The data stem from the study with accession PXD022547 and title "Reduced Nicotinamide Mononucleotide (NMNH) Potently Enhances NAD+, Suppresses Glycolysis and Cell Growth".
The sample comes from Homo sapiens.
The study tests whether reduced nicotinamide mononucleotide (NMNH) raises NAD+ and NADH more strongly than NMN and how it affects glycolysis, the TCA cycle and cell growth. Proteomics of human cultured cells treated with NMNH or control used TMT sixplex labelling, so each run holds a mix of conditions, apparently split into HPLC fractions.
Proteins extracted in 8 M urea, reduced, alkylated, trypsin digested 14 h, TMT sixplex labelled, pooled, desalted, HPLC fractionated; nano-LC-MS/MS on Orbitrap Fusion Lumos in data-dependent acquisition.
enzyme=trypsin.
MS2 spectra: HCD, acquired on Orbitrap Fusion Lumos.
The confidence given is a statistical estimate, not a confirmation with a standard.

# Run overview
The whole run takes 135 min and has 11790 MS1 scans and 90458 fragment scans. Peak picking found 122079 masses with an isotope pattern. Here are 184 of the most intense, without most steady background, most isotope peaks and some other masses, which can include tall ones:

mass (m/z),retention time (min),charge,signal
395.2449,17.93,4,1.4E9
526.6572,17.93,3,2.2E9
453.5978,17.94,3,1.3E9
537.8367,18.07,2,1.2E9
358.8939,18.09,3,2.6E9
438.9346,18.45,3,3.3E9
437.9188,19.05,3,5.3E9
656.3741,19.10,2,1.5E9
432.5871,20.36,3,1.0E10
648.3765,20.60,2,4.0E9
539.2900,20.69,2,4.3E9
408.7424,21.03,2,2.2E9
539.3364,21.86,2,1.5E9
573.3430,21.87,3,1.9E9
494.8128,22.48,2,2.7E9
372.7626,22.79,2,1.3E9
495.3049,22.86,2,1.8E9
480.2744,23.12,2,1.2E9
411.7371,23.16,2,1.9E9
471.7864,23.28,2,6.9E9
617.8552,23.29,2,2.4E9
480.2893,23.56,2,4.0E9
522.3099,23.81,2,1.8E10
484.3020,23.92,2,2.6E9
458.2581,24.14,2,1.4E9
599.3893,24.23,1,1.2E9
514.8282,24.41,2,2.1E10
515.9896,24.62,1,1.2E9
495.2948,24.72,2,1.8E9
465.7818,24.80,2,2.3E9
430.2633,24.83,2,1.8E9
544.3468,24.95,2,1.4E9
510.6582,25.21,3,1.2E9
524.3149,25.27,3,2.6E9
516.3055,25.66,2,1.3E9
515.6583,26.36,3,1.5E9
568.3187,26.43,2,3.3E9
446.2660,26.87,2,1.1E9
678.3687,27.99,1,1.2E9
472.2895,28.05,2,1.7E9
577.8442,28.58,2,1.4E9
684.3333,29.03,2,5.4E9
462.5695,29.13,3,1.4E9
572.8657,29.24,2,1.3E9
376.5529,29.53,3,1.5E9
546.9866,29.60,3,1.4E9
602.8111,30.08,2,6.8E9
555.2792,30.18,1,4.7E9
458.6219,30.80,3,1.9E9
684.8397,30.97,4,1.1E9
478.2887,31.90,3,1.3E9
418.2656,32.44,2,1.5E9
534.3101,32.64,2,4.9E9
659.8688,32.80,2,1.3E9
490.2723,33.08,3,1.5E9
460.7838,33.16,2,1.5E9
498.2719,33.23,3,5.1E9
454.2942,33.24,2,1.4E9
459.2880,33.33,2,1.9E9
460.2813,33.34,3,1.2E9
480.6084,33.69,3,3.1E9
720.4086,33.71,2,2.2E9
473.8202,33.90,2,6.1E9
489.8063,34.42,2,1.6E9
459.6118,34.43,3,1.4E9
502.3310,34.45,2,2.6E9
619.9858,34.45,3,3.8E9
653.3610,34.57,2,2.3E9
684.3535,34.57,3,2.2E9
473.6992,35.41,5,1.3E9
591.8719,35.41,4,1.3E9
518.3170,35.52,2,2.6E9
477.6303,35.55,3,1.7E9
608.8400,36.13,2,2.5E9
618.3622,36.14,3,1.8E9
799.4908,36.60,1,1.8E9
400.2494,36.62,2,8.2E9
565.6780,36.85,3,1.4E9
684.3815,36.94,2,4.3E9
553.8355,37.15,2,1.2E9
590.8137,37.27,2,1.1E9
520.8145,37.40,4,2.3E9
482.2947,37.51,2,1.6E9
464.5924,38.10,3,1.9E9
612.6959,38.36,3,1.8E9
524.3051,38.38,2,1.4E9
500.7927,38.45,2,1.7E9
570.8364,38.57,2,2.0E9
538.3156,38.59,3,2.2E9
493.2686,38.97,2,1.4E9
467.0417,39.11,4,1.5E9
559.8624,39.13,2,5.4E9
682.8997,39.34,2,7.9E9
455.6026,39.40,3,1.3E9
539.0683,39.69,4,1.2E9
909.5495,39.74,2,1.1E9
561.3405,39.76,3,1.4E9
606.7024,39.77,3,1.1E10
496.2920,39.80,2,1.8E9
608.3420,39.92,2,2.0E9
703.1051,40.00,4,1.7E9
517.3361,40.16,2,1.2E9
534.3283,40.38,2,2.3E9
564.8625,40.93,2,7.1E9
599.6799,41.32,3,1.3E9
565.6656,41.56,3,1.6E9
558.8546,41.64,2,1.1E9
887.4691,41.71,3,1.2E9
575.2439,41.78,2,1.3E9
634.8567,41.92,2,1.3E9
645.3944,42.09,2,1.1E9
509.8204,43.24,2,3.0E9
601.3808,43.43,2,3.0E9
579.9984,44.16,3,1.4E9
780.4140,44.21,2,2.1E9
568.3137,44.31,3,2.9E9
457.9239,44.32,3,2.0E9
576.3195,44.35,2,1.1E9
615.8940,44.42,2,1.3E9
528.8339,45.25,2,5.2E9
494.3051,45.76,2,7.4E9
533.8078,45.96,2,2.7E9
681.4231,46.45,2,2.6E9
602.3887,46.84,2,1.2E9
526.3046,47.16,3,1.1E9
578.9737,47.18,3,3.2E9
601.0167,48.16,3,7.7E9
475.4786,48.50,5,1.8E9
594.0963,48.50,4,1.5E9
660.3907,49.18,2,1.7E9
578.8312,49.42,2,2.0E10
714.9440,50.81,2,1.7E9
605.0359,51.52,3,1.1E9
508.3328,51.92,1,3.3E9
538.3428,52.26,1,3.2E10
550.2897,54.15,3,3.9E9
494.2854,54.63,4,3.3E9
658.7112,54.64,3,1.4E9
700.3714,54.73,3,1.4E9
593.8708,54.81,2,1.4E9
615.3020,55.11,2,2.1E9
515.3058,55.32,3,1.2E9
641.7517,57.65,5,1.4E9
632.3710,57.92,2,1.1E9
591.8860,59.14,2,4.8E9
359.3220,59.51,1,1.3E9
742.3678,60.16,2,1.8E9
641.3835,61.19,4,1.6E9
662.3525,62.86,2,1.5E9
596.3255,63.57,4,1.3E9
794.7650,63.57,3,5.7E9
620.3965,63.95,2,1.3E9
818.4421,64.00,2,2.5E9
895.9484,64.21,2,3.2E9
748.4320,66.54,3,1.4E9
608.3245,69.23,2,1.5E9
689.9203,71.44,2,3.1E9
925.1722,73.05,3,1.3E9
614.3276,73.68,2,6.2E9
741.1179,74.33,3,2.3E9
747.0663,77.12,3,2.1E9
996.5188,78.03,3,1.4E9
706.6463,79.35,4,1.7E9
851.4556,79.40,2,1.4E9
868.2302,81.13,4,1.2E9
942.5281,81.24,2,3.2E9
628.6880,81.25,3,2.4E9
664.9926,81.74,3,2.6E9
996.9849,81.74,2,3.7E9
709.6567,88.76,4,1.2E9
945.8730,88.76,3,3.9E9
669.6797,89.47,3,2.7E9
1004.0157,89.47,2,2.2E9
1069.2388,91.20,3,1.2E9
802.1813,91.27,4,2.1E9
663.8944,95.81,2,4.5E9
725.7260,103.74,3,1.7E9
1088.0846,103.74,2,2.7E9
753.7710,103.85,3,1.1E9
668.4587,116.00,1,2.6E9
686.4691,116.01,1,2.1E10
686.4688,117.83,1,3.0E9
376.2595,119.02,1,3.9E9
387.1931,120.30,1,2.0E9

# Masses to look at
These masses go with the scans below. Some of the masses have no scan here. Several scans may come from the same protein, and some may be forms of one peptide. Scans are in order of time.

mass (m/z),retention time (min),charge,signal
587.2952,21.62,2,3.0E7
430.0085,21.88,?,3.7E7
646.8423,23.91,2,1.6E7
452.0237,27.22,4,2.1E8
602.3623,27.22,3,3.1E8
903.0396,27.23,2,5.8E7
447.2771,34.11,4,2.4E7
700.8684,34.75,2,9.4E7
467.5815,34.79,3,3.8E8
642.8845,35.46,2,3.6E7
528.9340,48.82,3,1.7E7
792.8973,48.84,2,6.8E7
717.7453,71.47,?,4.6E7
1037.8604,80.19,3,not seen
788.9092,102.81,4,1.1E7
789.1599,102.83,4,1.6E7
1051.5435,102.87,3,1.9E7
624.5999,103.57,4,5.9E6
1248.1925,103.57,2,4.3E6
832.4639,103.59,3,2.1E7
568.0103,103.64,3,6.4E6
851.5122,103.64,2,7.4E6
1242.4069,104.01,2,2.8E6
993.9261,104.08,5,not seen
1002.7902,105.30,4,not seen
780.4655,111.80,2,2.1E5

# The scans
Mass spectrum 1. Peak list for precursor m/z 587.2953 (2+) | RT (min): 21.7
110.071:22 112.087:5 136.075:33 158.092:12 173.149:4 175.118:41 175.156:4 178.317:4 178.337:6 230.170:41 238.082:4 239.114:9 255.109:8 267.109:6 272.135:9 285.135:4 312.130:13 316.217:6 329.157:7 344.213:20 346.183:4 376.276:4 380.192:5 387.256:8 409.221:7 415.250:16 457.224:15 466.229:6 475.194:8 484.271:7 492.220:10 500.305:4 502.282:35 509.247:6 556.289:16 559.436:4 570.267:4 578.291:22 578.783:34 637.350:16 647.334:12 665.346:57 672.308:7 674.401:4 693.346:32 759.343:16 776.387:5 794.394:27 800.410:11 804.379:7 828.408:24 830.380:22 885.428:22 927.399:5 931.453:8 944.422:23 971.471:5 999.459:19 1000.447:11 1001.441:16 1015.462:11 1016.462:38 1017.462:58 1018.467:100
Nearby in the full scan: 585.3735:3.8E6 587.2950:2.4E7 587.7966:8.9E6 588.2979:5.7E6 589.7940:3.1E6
Candidate peptides: {"[+229.1629]-NASYYGNR": 0.99}
Fragment ions:
112.087 → immonium R-NH3
136.075 → immonium Y
158.092 → y1-NH3
175.118 → y1
230.170 → whole tag
272.135 → y2-NH3
316.217 → a1
329.157 → y3-NH3
344.213 → b1
346.183 → y3
387.256 → a2
415.250 → b2
484.271 → b3-H2O
492.220 → y4-NH3
502.282 → b3
509.247 → y4
578.291 → prec-H2O^2
578.783 → prec-NH3^2
637.350 → a4
647.334 → b4-H2O
665.346 → b4
672.308 → y5
759.343 → y6
800.410 → a5
828.408 → b5
830.380 → y7
885.428 → b6

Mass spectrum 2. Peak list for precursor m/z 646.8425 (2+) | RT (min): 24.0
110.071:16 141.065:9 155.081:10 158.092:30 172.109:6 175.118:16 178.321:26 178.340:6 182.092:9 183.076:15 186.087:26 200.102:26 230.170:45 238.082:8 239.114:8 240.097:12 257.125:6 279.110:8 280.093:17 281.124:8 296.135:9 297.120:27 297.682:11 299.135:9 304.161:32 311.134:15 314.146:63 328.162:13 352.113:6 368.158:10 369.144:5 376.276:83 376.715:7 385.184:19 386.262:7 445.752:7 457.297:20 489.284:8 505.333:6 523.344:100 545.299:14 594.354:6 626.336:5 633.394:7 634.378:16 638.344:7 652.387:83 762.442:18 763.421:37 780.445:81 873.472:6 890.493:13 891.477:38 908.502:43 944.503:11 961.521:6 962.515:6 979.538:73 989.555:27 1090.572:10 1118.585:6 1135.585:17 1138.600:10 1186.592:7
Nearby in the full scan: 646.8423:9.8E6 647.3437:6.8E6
Candidate peptides: {"NAQAQQEFK[+229.1629]": 0.99}
Fragment ions:
158.092 → a2
172.109 → internal AQ-CO
186.087 → b2
200.102 → internal AQ
230.170 → whole tag
257.125 → internal QQ
296.135 → b3-H2O
297.120 → b3-NH3
314.146 → b3
328.162 → internal QAQ
368.158 → b4-NH3
376.276 → y1
385.184 → b4
445.752 → y5-H2O^2
505.333 → y2-H2O
523.344 → y2
545.299 → y7-H2O^2
634.378 → y3-H2O
652.387 → y3
762.442 → y4-H2O
763.421 → y4-NH3
780.445 → y4
890.493 → y5-H2O
891.477 → y5-NH3
908.502 → y5
961.521 → y6-H2O
962.515 → y6-NH3
979.538 → y6
1090.572 → y7-NH3

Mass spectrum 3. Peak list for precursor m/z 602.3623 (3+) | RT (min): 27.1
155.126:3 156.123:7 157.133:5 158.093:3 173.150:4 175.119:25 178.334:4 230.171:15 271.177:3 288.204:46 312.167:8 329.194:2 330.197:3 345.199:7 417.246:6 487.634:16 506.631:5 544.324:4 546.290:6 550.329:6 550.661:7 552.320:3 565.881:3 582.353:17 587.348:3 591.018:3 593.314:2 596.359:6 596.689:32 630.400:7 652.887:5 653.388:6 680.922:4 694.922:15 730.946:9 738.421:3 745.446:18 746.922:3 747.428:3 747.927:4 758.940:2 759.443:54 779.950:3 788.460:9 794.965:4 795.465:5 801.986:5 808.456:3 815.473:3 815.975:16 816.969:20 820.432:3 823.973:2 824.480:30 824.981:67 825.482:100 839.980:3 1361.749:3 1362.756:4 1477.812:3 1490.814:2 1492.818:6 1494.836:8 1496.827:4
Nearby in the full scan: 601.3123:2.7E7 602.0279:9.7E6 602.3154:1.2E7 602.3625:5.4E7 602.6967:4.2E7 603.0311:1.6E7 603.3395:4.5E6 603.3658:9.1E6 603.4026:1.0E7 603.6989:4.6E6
Candidate peptides: {"[+229.1629]-DK[+229.1629]AK[+229.1629]EEELR": 0.99}
Fragment ions:
158.093 → y1-NH3
175.119 → y1
230.171 → whole tag
271.177 → y2-NH3
288.204 → y2
345.199 → b1
417.246 → y3
487.634 → y8^3
546.290 → y4
552.320 → y7^2
565.881 → b4^2
596.359 → prec-H2O^3
596.689 → prec-NH3^3
630.400 → b5^2
694.922 → b6^2
730.946 → y8^2
759.443 → b7^2

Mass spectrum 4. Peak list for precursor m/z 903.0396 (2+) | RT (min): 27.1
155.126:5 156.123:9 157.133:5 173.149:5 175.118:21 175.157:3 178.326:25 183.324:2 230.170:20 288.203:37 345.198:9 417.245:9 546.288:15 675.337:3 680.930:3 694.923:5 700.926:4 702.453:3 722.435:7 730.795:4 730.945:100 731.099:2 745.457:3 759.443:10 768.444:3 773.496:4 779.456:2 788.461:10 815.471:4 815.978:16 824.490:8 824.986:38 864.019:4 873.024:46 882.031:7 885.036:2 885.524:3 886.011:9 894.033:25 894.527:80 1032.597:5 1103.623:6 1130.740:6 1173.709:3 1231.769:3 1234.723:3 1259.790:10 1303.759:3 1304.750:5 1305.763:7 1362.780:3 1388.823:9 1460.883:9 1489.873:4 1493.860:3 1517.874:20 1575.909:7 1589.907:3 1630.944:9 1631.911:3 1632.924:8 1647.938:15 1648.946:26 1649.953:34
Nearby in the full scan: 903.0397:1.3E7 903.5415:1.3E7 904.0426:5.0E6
The same neutral mass as scan 3, in a different charge state and at about the same time. The peaks in common include that scan's b1, b6^2, b7^2, y1, y2, y3, y4 and y8^2.
Candidate peptides: {"[+229.1629]-DK[+229.1629]AK[+229.1629]EEELR": 0.99}
Fragment ions:
175.118 → y1
230.170 → whole tag
288.203 → y2
345.198 → b1
417.245 → y3
546.288 → y4
675.337 → y5
694.923 → b6^2
702.453 → b2
722.435 → y8-NH3^2
730.945 → y8^2
759.443 → b7^2
773.496 → b3
815.978 → b8^2
894.033 → prec-H2O^2
894.527 → prec-NH3^2
1032.597 → y6
1103.623 → y7
1130.740 → b4
1259.790 → b5
1388.823 → b6
1460.883 → y8
1489.873 → a7
1517.874 → b7
1630.944 → b8

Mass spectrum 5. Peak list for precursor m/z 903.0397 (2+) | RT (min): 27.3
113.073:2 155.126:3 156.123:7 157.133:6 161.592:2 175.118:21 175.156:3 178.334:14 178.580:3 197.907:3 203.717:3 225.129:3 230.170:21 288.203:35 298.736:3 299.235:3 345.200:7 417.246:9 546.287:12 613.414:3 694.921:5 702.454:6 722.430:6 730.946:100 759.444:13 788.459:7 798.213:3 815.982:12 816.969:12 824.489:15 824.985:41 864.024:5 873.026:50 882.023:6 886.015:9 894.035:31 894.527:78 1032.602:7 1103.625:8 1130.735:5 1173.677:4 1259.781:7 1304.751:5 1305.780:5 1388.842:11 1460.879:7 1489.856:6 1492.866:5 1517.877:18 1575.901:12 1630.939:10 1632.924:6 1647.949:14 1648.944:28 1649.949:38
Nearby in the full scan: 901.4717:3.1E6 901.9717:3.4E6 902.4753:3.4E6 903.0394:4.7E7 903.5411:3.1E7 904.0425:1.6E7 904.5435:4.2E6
The same precursor as scan 4 and at about the same time. The peaks in common include scan 4's y1, y2, y3, y4, y6, y7, y8 and y8^2.
Candidate peptides: {"[+229.1629]-DK[+229.1629]AK[+229.1629]EEELR": 0.99}
Fragment ions:
175.118 → y1
230.170 → whole tag
288.203 → y2
345.200 → b1
417.246 → y3
546.287 → y4
694.921 → b6^2
702.454 → b2
722.430 → y8-NH3^2
730.946 → y8^2
759.444 → b7^2
815.982 → b8^2
894.035 → prec-H2O^2
894.527 → prec-NH3^2
1032.602 → y6
1103.625 → y7
1130.735 → b4
1259.781 → b5
1388.842 → b6
1460.879 → y8
1517.877 → b7

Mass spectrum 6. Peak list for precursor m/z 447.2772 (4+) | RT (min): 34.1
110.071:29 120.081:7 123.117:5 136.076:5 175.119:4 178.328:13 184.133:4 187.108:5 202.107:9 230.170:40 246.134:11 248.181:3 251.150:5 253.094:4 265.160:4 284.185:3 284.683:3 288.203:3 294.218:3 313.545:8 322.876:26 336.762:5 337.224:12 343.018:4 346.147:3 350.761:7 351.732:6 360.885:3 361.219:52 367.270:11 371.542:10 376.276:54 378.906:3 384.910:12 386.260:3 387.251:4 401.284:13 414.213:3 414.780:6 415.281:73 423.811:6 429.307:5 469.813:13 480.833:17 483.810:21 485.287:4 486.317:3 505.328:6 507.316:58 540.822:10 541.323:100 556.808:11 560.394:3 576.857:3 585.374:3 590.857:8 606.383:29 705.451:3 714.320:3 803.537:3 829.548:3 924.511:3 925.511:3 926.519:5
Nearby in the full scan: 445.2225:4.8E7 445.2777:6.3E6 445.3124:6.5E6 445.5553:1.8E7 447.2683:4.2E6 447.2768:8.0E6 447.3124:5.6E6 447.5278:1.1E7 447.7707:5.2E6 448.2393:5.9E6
Candidate peptides: {"[+229.1629]-K[+229.1629]IEHDVVMK[+229.1629]": 0.99}
Fragment ions:
110.071 → immonium H
230.170 → whole tag
253.094 → internal HD
294.218 → b1^2
322.876 → b4^3
350.761 → b2^2
361.219 → b5^3
376.276 → y1
415.281 → b3^2
483.810 → b4^2
507.316 → y2
541.323 → b5^2
590.857 → b6^2
606.383 → y3
705.451 → y4
829.548 → b3

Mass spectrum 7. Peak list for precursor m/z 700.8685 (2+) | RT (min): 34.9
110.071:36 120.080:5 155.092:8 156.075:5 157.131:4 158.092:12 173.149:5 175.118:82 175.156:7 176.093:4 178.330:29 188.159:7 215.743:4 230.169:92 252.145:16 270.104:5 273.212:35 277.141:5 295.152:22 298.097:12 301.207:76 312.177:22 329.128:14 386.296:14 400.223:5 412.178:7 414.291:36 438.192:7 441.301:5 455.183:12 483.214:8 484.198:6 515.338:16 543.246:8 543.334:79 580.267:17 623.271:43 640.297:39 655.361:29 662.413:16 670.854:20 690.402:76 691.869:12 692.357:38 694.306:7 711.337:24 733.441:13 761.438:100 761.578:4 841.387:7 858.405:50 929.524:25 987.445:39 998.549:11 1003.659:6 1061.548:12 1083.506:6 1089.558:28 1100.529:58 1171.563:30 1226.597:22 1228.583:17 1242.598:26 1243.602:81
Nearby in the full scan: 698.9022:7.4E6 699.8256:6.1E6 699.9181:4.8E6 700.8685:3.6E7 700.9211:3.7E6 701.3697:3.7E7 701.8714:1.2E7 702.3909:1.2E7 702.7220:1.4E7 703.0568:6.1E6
Candidate peptides: {"[+229.1629]-ALEFAPAC[+57.0215]HR": 0.99}
Fragment ions:
110.071 → immonium H
120.080 → immonium F
158.092 → y1-NH3
175.118 → y1
230.169 → whole tag
270.104 → internal C[+57.0215]H-CO
273.212 → a1
295.152 → y2-NH3
298.097 → internal C[+57.0215]H
301.207 → b1
312.177 → y2
329.128 → internal PAC[+57.0215]
386.296 → a2
414.291 → b2
455.183 → y3-NH3
515.338 → a3
543.246 → y4
543.334 → b3
623.271 → y5-NH3
640.297 → y5
690.402 → b4
691.869 → prec-H2O^2
692.357 → prec-NH3^2
694.306 → y6-NH3
711.337 → y6
733.441 → a5
761.438 → b5
858.405 → y7
929.524 → b7
987.445 → y8
1083.506 → y9-NH3
1089.558 → b8
1100.529 → y9

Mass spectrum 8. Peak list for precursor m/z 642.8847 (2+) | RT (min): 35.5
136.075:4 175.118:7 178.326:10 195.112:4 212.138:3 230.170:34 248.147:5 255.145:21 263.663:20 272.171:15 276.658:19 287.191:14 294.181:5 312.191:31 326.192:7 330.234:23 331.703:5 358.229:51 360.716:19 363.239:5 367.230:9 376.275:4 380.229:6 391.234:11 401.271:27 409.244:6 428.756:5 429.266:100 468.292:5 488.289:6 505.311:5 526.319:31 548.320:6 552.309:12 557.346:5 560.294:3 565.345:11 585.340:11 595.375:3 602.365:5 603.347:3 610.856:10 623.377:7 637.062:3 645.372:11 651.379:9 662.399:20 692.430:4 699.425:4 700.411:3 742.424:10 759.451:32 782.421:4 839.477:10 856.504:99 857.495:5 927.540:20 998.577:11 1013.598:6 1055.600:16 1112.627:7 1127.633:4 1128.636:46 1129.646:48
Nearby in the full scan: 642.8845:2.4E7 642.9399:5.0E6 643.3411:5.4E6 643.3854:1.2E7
Candidate peptides: {"[+229.1629]-GAAPPPPPVPR": 0.99}
Fragment ions:
175.118 → y1
195.112 → internal PP
230.170 → whole tag
255.145 → y2-NH3
272.171 → y2
287.191 → b1
294.181 → internal PPV
330.234 → a2
331.703 → y6^2
358.229 → b2
380.229 → y7^2
391.234 → internal PPPV
401.271 → a3
428.756 → y8^2
429.266 → b3
468.292 → y4
488.289 → internal PPPPV
526.319 → b4
548.320 → y5-NH3
565.345 → y5
585.340 → internal PPPPPV
595.375 → a5
623.377 → b5
645.372 → y6-NH3
662.399 → y6
742.424 → y7-NH3
759.451 → y7
839.477 → y8-NH3
856.504 → y8
927.540 → y9
998.577 → y10
1013.598 → b9

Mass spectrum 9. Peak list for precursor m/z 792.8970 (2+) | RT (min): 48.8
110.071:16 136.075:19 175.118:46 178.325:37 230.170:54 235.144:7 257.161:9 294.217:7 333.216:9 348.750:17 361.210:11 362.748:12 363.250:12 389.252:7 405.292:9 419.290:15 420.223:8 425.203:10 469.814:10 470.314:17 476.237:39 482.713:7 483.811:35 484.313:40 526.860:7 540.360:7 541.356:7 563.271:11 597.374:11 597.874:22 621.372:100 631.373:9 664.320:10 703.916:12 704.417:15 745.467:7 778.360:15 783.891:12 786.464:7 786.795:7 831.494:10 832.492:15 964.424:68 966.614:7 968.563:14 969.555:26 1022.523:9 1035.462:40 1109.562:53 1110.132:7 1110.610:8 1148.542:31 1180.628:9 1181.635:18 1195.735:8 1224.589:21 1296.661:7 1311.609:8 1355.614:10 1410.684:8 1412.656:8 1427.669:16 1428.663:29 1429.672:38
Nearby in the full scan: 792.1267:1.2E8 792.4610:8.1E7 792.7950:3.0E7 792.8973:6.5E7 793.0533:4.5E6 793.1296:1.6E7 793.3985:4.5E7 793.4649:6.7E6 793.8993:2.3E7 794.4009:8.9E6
Candidate peptides: {"[+229.1629]-MDSTNADALYVR": 0.99}
Fragment ions:
136.075 → immonium Y
175.118 → y1
230.170 → whole tag
257.161 → y2-NH3
333.216 → a1
361.210 → b1
420.223 → y3-NH3
476.237 → b2
563.271 → b3
621.372 → y5
664.320 → b4
778.360 → b5
783.891 → prec-H2O^2
964.424 → b7
1022.523 → y9
1035.462 → b8
1109.562 → y10
1148.542 → b9
1224.589 → y11
1311.609 → b10
1410.684 → b11
Another precursor seems to contribute: [+229.1629]-K[+229.1629]HLEINPDHSIIETLR (3+, m/z 791.79): y3 389.252, y7 831.494, b4 966.614, y10 1180.628

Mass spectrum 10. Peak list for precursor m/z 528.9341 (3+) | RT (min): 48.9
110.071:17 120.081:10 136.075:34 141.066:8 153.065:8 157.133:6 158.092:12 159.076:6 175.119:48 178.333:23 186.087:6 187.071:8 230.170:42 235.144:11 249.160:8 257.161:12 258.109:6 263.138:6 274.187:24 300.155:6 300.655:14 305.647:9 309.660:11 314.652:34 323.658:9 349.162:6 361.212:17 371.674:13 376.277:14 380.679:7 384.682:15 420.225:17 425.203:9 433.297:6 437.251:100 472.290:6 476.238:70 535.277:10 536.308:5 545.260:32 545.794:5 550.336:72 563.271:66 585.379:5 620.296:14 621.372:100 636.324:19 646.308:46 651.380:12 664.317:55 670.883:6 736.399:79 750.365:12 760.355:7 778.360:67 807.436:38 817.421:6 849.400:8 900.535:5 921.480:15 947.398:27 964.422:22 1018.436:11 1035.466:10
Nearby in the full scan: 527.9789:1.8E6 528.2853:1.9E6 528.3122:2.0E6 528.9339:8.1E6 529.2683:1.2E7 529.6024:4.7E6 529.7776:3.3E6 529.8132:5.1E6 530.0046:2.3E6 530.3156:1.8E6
Same neutral mass as scan 9, in a different charge state and at about the same time. The peaks in common include that scan's b2, b3, b4, b5, b7, b8, y1 and y5.
Candidate peptides: {"[+229.1629]-MDSTNADALYVR": 0.99}
Fragment ions:
136.075 → immonium Y
158.092 → y1-NH3
159.076 → internal AD-CO
175.119 → y1
186.087 → internal NA
187.071 → internal AD
230.170 → whole tag
235.144 → internal YV-CO
257.161 → y2-NH3
258.109 → internal ADA
263.138 → internal YV
274.187 → y2
300.155 → internal DAL
361.212 → b1
420.225 → y3-NH3
437.251 → y3
476.238 → b2
535.277 → a3
545.260 → b3-H2O
550.336 → y4
563.271 → b3
621.372 → y5
636.324 → a4
646.308 → b4-H2O
664.317 → b4
736.399 → y6
750.365 → a5
760.355 → b5-H2O
778.360 → b5
807.436 → y7
849.400 → b6
921.480 → y8
947.398 → b7-NH3
964.422 → b7
1018.436 → b8-NH3
1035.466 → b8

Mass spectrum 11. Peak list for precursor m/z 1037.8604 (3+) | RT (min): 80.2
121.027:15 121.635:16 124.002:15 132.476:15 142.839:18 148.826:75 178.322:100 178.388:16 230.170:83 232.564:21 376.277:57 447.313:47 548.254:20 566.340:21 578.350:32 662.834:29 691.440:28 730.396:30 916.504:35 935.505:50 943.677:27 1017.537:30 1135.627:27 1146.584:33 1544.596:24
Candidate peptides: {"K[+229.1629]QEDSVTELTVEDSGESLEDLMAK[+229.1629]": 0.80, "[+229.1629]-KQEDSVTELTVEDSGESLEDLMAK[+229.1629]": 0.10}
Fragment ions, taking the likeliest candidate:
230.170 → whole tag
376.277 → y1
447.313 → y2
578.350 → y3
691.440 → y4
730.396 → b4
916.504 → b6
935.505 → y6
1017.537 → b7
1135.627 → y8
1146.584 → b8

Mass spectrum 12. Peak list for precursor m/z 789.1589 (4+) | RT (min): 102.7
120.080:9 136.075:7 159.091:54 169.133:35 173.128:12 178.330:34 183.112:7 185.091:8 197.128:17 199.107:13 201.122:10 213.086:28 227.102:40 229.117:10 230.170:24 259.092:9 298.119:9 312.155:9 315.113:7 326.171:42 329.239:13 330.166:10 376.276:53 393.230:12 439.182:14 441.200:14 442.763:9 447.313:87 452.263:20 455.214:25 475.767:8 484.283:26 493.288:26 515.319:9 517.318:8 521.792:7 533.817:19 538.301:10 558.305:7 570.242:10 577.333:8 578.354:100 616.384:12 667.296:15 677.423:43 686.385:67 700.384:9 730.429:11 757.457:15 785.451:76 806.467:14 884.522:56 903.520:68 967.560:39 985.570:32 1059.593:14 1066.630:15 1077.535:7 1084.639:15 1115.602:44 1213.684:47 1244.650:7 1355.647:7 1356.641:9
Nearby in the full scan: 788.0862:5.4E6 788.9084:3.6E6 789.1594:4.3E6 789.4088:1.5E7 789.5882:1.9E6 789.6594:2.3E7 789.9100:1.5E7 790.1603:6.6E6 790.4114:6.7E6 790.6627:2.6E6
Candidate peptides: {"[+229.1629]-SLSVNTLDVLGPC[+57.0215]LVC[+57.0215]GTDAEAIYVTR with an M+1 precursor": 0.40}
Fragment ions:
136.075 → immonium Y
230.170 → whole tag
517.318 → b3
538.301 → y4
616.384 → b4
730.429 → b5
1059.593 → b8
1355.647 → y12
1356.641 → y12 M+1

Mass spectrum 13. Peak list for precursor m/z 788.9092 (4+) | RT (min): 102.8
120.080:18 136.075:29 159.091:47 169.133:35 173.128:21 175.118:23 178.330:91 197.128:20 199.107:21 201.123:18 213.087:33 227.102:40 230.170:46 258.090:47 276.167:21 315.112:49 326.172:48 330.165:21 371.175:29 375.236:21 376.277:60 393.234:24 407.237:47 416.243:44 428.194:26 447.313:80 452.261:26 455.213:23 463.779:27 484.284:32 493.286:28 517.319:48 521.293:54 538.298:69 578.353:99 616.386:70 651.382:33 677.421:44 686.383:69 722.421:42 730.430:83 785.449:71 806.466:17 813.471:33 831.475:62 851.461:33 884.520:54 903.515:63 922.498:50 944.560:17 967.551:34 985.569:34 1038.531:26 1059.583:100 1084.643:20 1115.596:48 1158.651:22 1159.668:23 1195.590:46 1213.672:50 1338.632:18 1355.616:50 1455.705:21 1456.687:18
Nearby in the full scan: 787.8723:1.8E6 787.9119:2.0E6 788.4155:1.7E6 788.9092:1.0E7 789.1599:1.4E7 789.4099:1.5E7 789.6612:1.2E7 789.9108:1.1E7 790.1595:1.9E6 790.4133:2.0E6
Candidate peptides: {"[+229.1629]-SLSVNTLDVLGPC[+57.0215]LVC[+57.0215]GTDAEAIYVTR": 0.99}
Fragment ions:
136.075 → immonium Y
175.118 → y1
230.170 → whole tag
276.167 → y2
315.112 → internal GPC[+57.0215]
330.165 → internal TLD
371.175 → internal PC[+57.0215]L
375.236 → y3
428.194 → internal LGPC[+57.0215]
517.319 → b3
538.298 → y4
616.386 → b4
651.382 → y5
722.421 → y6
730.430 → b5
813.471 → b6-H2O
831.475 → b6
851.461 → y7
922.498 → y8
944.560 → b7
1059.583 → b8
1158.651 → b9
1195.590 → y11
1355.616 → y12
Another precursor seems to contribute: [+229.1629]-VWGNVVTVEWADPVEEPDPEVMAK[+229.1629] (4+, m/z 789.41): y1 376.277, y2 447.313, y3 578.353, y4 677.421, b4 686.383, b5 785.449, y5 806.466, b6 884.520, y6 903.515, b7 985.569, y8 1115.596, b9 1213.672

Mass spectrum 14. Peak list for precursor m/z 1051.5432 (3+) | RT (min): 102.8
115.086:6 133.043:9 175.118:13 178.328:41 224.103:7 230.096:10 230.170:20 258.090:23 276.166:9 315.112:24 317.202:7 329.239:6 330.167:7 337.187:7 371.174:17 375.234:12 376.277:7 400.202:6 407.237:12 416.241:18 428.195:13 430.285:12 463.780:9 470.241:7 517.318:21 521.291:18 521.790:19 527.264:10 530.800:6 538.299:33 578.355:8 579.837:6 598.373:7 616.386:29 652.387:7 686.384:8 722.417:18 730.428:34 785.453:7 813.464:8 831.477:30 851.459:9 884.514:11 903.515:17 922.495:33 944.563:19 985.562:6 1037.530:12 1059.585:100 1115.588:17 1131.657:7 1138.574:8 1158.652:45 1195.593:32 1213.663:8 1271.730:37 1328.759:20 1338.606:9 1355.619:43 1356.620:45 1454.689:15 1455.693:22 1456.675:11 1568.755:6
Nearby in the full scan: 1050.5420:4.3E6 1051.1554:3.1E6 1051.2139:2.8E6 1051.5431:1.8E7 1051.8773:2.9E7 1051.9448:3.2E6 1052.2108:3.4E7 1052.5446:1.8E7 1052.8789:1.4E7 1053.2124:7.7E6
The same neutral mass as scan 13, at another charge and at about the same time. Shared peaks include that scan's y2, y3, y4, y6, y7, y8, y11 and y12.
Candidate peptides: {"[+229.1629]-SLSVNTLDVLGPC[+57.0215]LVC[+57.0215]GTDAEAIYVTR": 0.99}
Fragment ions:
133.043 → immonium C(cam)
175.118 → y1
230.096 → internal PC[+57.0215]-CO
230.170 → whole tag
258.090 → internal PC[+57.0215]
276.166 → y2
315.112 → internal GPC[+57.0215]
317.202 → b1
330.167 → internal TLD
371.174 → internal PC[+57.0215]L
375.234 → y3
428.195 → internal LGPC[+57.0215]
430.285 → b2
470.241 → internal PC[+57.0215]LV
517.318 → b3
538.299 → y4
598.373 → b4-H2O
616.386 → b4
722.417 → y6
730.428 → b5
813.464 → b6-H2O
831.477 → b6
851.459 → y7
922.495 → y8
944.563 → b7
1037.530 → y9
1059.585 → b8
1138.574 → y10
1158.652 → b9
1195.593 → y11
1271.730 → b10
1328.759 → b11
1338.606 → y12-NH3
1355.619 → y12
1356.620 → y12 M+1
1454.689 → y13
1455.693 → y13 M+1
Another precursor seems to contribute: [+229.1629]-VWGNVVTVEWADPVEEPDPEVMAK[+229.1629] (3+, m/z 1052.21): y1 376.277, y3 578.355, b4 686.384, b5 785.453, b6 884.514, y6 903.515, b7 985.562, y8 1115.588

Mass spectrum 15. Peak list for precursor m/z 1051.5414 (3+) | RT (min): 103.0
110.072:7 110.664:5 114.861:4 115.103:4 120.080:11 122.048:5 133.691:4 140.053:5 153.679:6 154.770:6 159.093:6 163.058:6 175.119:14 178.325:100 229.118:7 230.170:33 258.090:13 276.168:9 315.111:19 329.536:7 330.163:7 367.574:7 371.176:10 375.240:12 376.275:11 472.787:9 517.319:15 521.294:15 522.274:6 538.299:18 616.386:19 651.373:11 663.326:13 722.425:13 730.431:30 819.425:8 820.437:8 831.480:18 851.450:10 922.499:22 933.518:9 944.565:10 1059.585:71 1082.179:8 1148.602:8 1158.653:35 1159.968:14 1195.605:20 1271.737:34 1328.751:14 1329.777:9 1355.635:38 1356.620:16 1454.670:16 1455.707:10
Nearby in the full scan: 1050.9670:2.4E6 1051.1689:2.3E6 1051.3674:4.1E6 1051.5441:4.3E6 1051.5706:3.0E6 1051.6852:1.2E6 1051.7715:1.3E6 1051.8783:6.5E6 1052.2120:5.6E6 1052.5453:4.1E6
Same neutral mass as scan 13, in a different charge state and at about the same time. Shared peaks include that scan's y3, y4, y5, y6, y7, y8, y11 and y12.
Candidate peptides: {"[+229.1629]-SLSVNTLDVLGPC[+57.0215]LVC[+57.0215]GTDAEAIYVTR": 0.99}
Fragment ions:
175.119 → y1
229.118 → internal LD
230.170 → whole tag
258.090 → internal PC[+57.0215]
276.168 → y2
315.111 → internal GPC[+57.0215]
330.163 → internal TLD
371.176 → internal PC[+57.0215]L
375.240 → y3
517.319 → b3
538.299 → y4
616.386 → b4
651.373 → y5
722.425 → y6
730.431 → b5
831.480 → b6
851.450 → y7
922.499 → y8
944.565 → b7
1059.585 → b8
1158.653 → b9
1195.605 → y11
1271.737 → b10
1328.751 → b11
1355.635 → y12
1454.670 → y13

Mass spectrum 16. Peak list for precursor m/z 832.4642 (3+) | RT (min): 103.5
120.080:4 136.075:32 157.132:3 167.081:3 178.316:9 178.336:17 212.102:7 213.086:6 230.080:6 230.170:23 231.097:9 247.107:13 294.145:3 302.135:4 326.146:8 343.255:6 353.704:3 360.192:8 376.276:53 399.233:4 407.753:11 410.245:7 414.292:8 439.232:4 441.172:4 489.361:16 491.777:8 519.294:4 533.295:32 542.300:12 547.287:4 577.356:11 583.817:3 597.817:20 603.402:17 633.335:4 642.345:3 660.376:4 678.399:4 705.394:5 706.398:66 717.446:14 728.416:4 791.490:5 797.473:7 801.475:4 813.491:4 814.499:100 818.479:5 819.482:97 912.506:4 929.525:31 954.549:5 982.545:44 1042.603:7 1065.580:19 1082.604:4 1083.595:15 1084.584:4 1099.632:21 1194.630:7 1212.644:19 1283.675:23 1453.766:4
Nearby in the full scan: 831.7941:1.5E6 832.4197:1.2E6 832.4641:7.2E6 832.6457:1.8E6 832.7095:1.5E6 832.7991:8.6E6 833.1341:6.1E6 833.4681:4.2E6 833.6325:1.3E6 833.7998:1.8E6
Candidate peptides: {"[+229.1629]-LAYELYTEALGIDPNNIK[+229.1629]": 0.99}
Fragment ions:
136.075 → immonium Y
212.102 → internal PN
213.086 → internal DP
230.170 → whole tag
231.097 → internal TE
302.135 → internal TEA
326.146 → internal PNN
343.255 → b1
376.276 → y1
407.753 → y5^2
414.292 → b2
439.232 → internal PNNI
441.172 → internal DPNN
489.361 → y2
577.356 → b3
603.402 → y3
678.399 → a4
706.398 → b4
717.446 → y4
791.490 → a5
797.473 → y5-NH3
801.475 → b5-H2O
814.499 → y5
819.482 → b5
912.506 → y6-NH3
929.525 → y6
954.549 → a6
982.545 → b6
1042.603 → y7
1065.580 → b7-H2O
1082.604 → y8-NH3
1083.595 → b7
1099.632 → y8
1194.630 → b8-H2O
1212.644 → b8
1283.675 → b9
1453.766 → b11

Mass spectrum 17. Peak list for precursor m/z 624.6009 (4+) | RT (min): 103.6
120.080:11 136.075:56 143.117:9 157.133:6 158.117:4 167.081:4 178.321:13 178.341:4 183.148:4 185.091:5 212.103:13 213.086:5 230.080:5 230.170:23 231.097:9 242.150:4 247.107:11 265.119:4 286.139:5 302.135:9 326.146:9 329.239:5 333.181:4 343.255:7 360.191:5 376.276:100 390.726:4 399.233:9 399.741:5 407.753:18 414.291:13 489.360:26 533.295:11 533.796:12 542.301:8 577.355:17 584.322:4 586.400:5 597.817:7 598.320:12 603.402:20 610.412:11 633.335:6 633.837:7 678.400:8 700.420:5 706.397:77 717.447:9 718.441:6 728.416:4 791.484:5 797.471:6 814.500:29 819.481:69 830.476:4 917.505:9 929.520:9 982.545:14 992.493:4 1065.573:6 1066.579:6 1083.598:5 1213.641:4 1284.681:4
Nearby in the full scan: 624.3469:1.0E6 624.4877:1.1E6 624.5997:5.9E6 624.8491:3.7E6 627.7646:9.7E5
The same neutral mass as scan 16, in a different charge state and at about the same time. The peaks in common include that scan's b7, y1, y2, y3, y4, y5, y5^2 and y6.
Candidate peptides: {"[+229.1629]-LAYELYTEALGIDPNNIK[+229.1629]": 0.99}
Fragment ions:
136.075 → immonium Y
185.091 → internal DP-CO
212.103 → internal PN
213.086 → internal DP
230.170 → whole tag
231.097 → internal TE
242.150 → internal ALG
247.107 → internal YT-H2O
265.119 → internal YT
286.139 → internal GID
302.135 → internal TEA
326.146 → internal PNN
343.255 → b1
376.276 → y1
407.753 → y5^2
414.291 → b2
489.360 → y2
577.355 → b3
603.402 → y3
678.400 → a4
700.420 → y4-NH3
706.397 → b4
717.447 → y4
791.484 → a5
797.471 → y5-NH3
814.500 → y5
819.481 → b5
929.520 → y6
982.545 → b6
1065.573 → b7-H2O
1066.579 → b7-H2O M+1
1083.598 → b7

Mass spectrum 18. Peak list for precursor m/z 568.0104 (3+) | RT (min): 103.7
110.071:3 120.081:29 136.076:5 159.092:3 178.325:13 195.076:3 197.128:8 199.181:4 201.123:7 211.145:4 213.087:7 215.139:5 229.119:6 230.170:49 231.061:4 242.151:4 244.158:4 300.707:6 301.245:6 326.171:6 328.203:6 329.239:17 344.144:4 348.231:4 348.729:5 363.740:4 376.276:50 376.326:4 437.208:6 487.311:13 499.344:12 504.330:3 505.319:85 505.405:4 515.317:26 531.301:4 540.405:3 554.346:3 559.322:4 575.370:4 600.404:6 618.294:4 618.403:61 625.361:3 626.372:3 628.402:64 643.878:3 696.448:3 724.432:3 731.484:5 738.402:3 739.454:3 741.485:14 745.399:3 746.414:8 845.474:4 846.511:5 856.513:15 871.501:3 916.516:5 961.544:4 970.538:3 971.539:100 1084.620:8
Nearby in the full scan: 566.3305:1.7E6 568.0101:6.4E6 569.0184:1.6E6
Candidate peptides: {"[+229.1629]-VWLIDDILEK[+229.1629]": 0.99}
Fragment ions:
159.092 → immonium W
201.123 → internal ID-CO
229.119 → internal ID
230.170 → whole tag
231.061 → internal DD
244.158 → y2-H2O^2
301.245 → a1
329.239 → b1
344.144 → internal IDD
376.276 → y1
487.311 → y2-H2O
505.319 → y2
515.317 → b2
600.404 → a3
618.403 → y3
628.402 → b3
731.484 → y4
741.485 → b4
846.511 → y5
856.513 → b5
961.544 → y6
971.539 → b6
1084.620 → b7

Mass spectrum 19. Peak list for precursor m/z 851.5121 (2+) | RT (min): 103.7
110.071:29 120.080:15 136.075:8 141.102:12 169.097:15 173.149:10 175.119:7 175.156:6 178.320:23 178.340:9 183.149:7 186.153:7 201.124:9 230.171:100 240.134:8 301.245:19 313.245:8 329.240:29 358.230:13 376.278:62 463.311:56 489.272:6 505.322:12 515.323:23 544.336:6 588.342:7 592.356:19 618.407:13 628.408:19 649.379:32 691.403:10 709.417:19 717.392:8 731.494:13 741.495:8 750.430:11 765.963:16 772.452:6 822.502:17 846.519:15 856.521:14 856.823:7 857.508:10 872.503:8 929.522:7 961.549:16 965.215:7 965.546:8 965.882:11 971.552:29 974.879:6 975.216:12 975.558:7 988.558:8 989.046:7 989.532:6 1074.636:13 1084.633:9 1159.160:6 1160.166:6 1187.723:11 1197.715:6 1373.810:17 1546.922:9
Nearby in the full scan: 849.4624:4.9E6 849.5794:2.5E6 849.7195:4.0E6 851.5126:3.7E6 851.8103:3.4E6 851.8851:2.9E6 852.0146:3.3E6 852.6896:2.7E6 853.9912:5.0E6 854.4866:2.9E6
The same neutral mass as scan 18, at another charge and at about the same time. Shared peaks include scan 18's b6, b7, y1, y2, y3, y4, y5 and y6.
Candidate peptides: {"[+229.1629]-VWLIDDILEK[+229.1629]": 0.99}
Fragment ions:
230.171 → whole tag
301.245 → a1
329.240 → b1
376.278 → y1
505.322 → y2
515.323 → b2
618.407 → y3
628.408 → b3
731.494 → y4
741.495 → b4
846.519 → y5
856.521 → b5
961.549 → y6
971.552 → b6
1074.636 → y7
1084.633 → b7
1187.723 → y8
1197.715 → b8
1373.810 → y9

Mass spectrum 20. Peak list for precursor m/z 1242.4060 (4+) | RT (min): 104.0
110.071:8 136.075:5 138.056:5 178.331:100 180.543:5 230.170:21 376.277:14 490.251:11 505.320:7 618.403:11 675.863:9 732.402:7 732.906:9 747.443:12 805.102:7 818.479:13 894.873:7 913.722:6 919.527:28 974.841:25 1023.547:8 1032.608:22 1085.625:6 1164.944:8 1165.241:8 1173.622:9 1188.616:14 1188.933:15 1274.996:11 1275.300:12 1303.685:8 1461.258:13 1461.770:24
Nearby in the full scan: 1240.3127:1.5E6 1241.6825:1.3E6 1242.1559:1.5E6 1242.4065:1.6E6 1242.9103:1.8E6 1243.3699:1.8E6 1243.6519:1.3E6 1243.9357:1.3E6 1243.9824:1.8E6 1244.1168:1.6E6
Candidate peptides: {"[+229.1629]-MEPENK[+229.1629]YLPELMAEK[+229.1629]DSLDPSFTHAMQLLTAEIEK[+229.1629] with an M+1 precursor": 0.75, "[+229.1629]-MEPENK[+229.1629]YLPELMAEK[+229.1629]DSLDPSFTHAMQ[+0.9840]LLTAEIEK[+229.1629]": 0.15}
Fragment ions, taking the likeliest candidate:
110.071 → immonium H
136.075 → immonium Y
230.170 → whole tag
376.277 → y1
490.251 → b2
505.320 → y2
618.403 → y3
675.863 → b7^2
732.402 → b8^2
732.906 → b8^2 M+1
747.443 → y4
818.479 → y5
919.527 → y6
1032.608 → y7
1303.685 → b16^2
1461.258 → b19^2
1461.770 → b19^2 M+1

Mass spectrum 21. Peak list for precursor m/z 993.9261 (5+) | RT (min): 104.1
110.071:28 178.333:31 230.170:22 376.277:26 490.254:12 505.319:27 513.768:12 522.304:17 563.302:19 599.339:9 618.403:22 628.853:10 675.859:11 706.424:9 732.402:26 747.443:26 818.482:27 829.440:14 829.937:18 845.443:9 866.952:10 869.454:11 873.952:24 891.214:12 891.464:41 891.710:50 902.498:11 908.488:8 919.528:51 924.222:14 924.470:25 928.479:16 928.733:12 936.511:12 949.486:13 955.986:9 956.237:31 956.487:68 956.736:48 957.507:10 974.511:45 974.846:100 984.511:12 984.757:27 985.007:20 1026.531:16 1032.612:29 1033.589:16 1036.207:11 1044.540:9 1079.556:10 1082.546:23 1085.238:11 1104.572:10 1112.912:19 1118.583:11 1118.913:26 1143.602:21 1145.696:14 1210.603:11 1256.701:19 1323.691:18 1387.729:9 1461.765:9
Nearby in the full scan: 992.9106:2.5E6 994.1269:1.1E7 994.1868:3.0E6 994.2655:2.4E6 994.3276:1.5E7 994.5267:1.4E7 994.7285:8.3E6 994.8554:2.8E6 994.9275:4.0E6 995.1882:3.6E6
Candidate peptides: {"[+229.1629]-MEPENK[+229.1629]YLPELMAEK[+229.1629]DSLDPSFTHAMQLLTAEIEK[+229.1629]": 0.90}
Fragment ions:
110.071 → immonium H
230.170 → whole tag
376.277 → y1
490.254 → b2
505.319 → y2
618.403 → y3
675.859 → b7^2
732.402 → b8^2
747.443 → y4
818.482 → y5
845.443 → b10^2
869.454 → b16^3
902.498 → y6-NH3
919.528 → y6
974.511 → y15^2
1032.612 → y7
1118.583 → b23^3
1118.913 → b23^3 M+1
1145.696 → y8
Another precursor seems to contribute: [+229.1629]-VSPETVDSVIMGNVLQSSSDAIYLAR (3+, m/z 994.19): y4 522.304, y6 706.424, y8 908.488, b7 957.507, b8 1044.540, y10 1082.546, b9 1143.602, y11 1210.603, y12 1323.691, b11 1387.729

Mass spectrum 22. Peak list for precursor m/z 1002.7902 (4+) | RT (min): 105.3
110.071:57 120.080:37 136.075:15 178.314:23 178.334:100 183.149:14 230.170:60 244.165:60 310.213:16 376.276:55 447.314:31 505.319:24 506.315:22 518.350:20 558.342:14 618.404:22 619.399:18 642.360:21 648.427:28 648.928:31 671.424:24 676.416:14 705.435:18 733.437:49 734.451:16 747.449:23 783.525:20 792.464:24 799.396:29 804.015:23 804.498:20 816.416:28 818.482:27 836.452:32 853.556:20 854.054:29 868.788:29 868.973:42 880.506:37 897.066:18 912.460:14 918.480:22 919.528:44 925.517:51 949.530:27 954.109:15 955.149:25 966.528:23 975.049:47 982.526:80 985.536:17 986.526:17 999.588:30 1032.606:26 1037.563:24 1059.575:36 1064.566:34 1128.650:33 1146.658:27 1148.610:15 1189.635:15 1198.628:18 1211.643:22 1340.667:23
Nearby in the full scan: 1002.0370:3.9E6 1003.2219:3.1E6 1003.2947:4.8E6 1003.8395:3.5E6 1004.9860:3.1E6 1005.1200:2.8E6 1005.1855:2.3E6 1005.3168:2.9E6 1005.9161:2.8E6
Against scan 21, the neutral mass is about 957.46 Da lighter. Shared peaks include that scan's y1, y2, y3, y4, y5, y6 and y7.
Candidate peptides: {"[+229.1629]-YLPELMAEK[+229.1629]DSLDPSFTHAMQLLTAEIEK[+229.1629]": 0.90}
Fragment ions:
110.071 → immonium H
120.080 → immonium F
136.075 → immonium Y
230.170 → whole tag
376.276 → y1
505.319 → y2
506.315 → b2
558.342 → internal AEK[+229.1629]
618.404 → y3
747.449 → y4
818.482 → y5
868.788 → b19^3
912.460 → b20^3
919.528 → y6
955.149 → b21^3
982.526 → b13^2
1032.606 → y7
1189.635 → b17-H2O^2
1198.628 → b17^2
1211.643 → b28^3
Another precursor seems to contribute: [+229.1629]-LC[+57.0215]YVALDFEQEMATAASSSSLEK[+229.1629] (3+, m/z 1003.50): y4 705.435, y5 792.464, b5 836.452, y7 966.528, y8 1037.563, b7 1064.566, b9 1340.667

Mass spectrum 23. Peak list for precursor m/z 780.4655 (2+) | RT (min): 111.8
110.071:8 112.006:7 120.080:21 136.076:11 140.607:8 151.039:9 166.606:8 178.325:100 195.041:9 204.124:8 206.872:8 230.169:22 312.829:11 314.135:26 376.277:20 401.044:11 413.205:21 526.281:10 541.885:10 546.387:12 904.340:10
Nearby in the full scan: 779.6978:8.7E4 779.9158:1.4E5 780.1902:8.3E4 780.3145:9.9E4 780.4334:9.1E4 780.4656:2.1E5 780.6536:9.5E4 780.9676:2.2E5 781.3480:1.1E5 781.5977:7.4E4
Candidate peptides: {"[+42.0106]-AEAVLIDLFGLK[+229.1629]": 0.90}
Fragment ions:
120.080 → immonium F
230.169 → whole tag
314.135 → b3
376.277 → y1
413.205 → b4
526.281 → b5
546.387 → y3

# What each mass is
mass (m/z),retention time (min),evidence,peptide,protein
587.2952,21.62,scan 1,[+229.1629]-NASYYGNR,DNAJC7
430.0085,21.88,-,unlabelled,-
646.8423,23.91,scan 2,NAQAQQEFK[+229.1629],DNAJC7
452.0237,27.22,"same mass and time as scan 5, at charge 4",[+229.1629]-DK[+229.1629]AK[+229.1629]EEELR,KHDRBS1 (or a close relative)
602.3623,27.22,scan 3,[+229.1629]-DK[+229.1629]AK[+229.1629]EEELR,KHDRBS1 (or a close relative)
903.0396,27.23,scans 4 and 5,[+229.1629]-DK[+229.1629]AK[+229.1629]EEELR,KHDRBS1 (or a close relative)
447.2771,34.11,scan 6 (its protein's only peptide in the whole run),[+229.1629]-K[+229.1629]IEHDVVMK[+229.1629],C19orf53 (rests on one peptide)
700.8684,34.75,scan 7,[+229.1629]-ALEFAPAC[+57.0215]HR,DNAJC7
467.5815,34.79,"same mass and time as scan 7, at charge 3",[+229.1629]-ALEFAPAC[+57.0215]HR,DNAJC7
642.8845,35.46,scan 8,[+229.1629]-GAAPPPPPVPR,KHDRBS1
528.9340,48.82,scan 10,[+229.1629]-MDSTNADALYVR,DNAJC7
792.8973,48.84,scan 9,[+229.1629]-MDSTNADALYVR,DNAJC7
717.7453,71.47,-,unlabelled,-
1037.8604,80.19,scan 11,K[+229.1629]QEDSVTELTVEDSGESLEDLMAK[+229.1629] (site uncertain),UBA5
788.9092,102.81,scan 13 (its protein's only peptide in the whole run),[+229.1629]-SLSVNTLDVLGPC[+57.0215]LVC[+57.0215]GTDAEAIYVTR,NUP43 (rests on one peptide)
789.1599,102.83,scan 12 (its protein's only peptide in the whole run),[+229.1629]-SLSVNTLDVLGPC[+57.0215]LVC[+57.0215]GTDAEAIYVTR with an M+1 precursor (only a guess),"NUP43, if the peptide is right (rests on one peptide)"
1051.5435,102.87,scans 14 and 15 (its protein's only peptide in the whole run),[+229.1629]-SLSVNTLDVLGPC[+57.0215]LVC[+57.0215]GTDAEAIYVTR,NUP43 (rests on one peptide)
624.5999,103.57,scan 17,[+229.1629]-LAYELYTEALGIDPNNIK[+229.1629],DNAJC7
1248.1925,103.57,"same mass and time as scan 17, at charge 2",[+229.1629]-LAYELYTEALGIDPNNIK[+229.1629],DNAJC7
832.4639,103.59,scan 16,[+229.1629]-LAYELYTEALGIDPNNIK[+229.1629],DNAJC7
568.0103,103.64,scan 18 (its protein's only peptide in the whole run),[+229.1629]-VWLIDDILEK[+229.1629],PUS1 (rests on one peptide)
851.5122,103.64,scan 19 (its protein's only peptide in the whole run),[+229.1629]-VWLIDDILEK[+229.1629],PUS1 (rests on one peptide)
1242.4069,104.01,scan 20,[+229.1629]-MEPENK[+229.1629]YLPELMAEK[+229.1629]DSLDPSFTHAMQLLTAEIEK[+229.1629] with an M+1 precursor (uncertain),KHDRBS1
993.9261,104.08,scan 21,[+229.1629]-MEPENK[+229.1629]YLPELMAEK[+229.1629]DSLDPSFTHAMQLLTAEIEK[+229.1629],KHDRBS1
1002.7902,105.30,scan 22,[+229.1629]-YLPELMAEK[+229.1629]DSLDPSFTHAMQLLTAEIEK[+229.1629],KHDRBS1
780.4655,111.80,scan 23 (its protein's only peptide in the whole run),[+42.0106]-AEAVLIDLFGLK[+229.1629],LACC1 (rests on one peptide)

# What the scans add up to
- Scans 1, 2, 7, 9, 10, 16 and 17: 5 peptides of DnaJ homolog subfamily C member 7 (DNAJC7, Q99615). These scans cover residues 61-68, 129-137, 168-177, 205-216 and 274-291 of its 494 residues.
- Scans 3, 4, 5, 8, 20, 21 and 22: 4 peptides of KH domain-containing, RNA-binding, signal transduction-associated protein 1 (KHDRBS1, Q07666). These scans cover residues 97-131, 205-213 and 292-302 of its 443 residues. 1 of the peptides could also come from a close relative.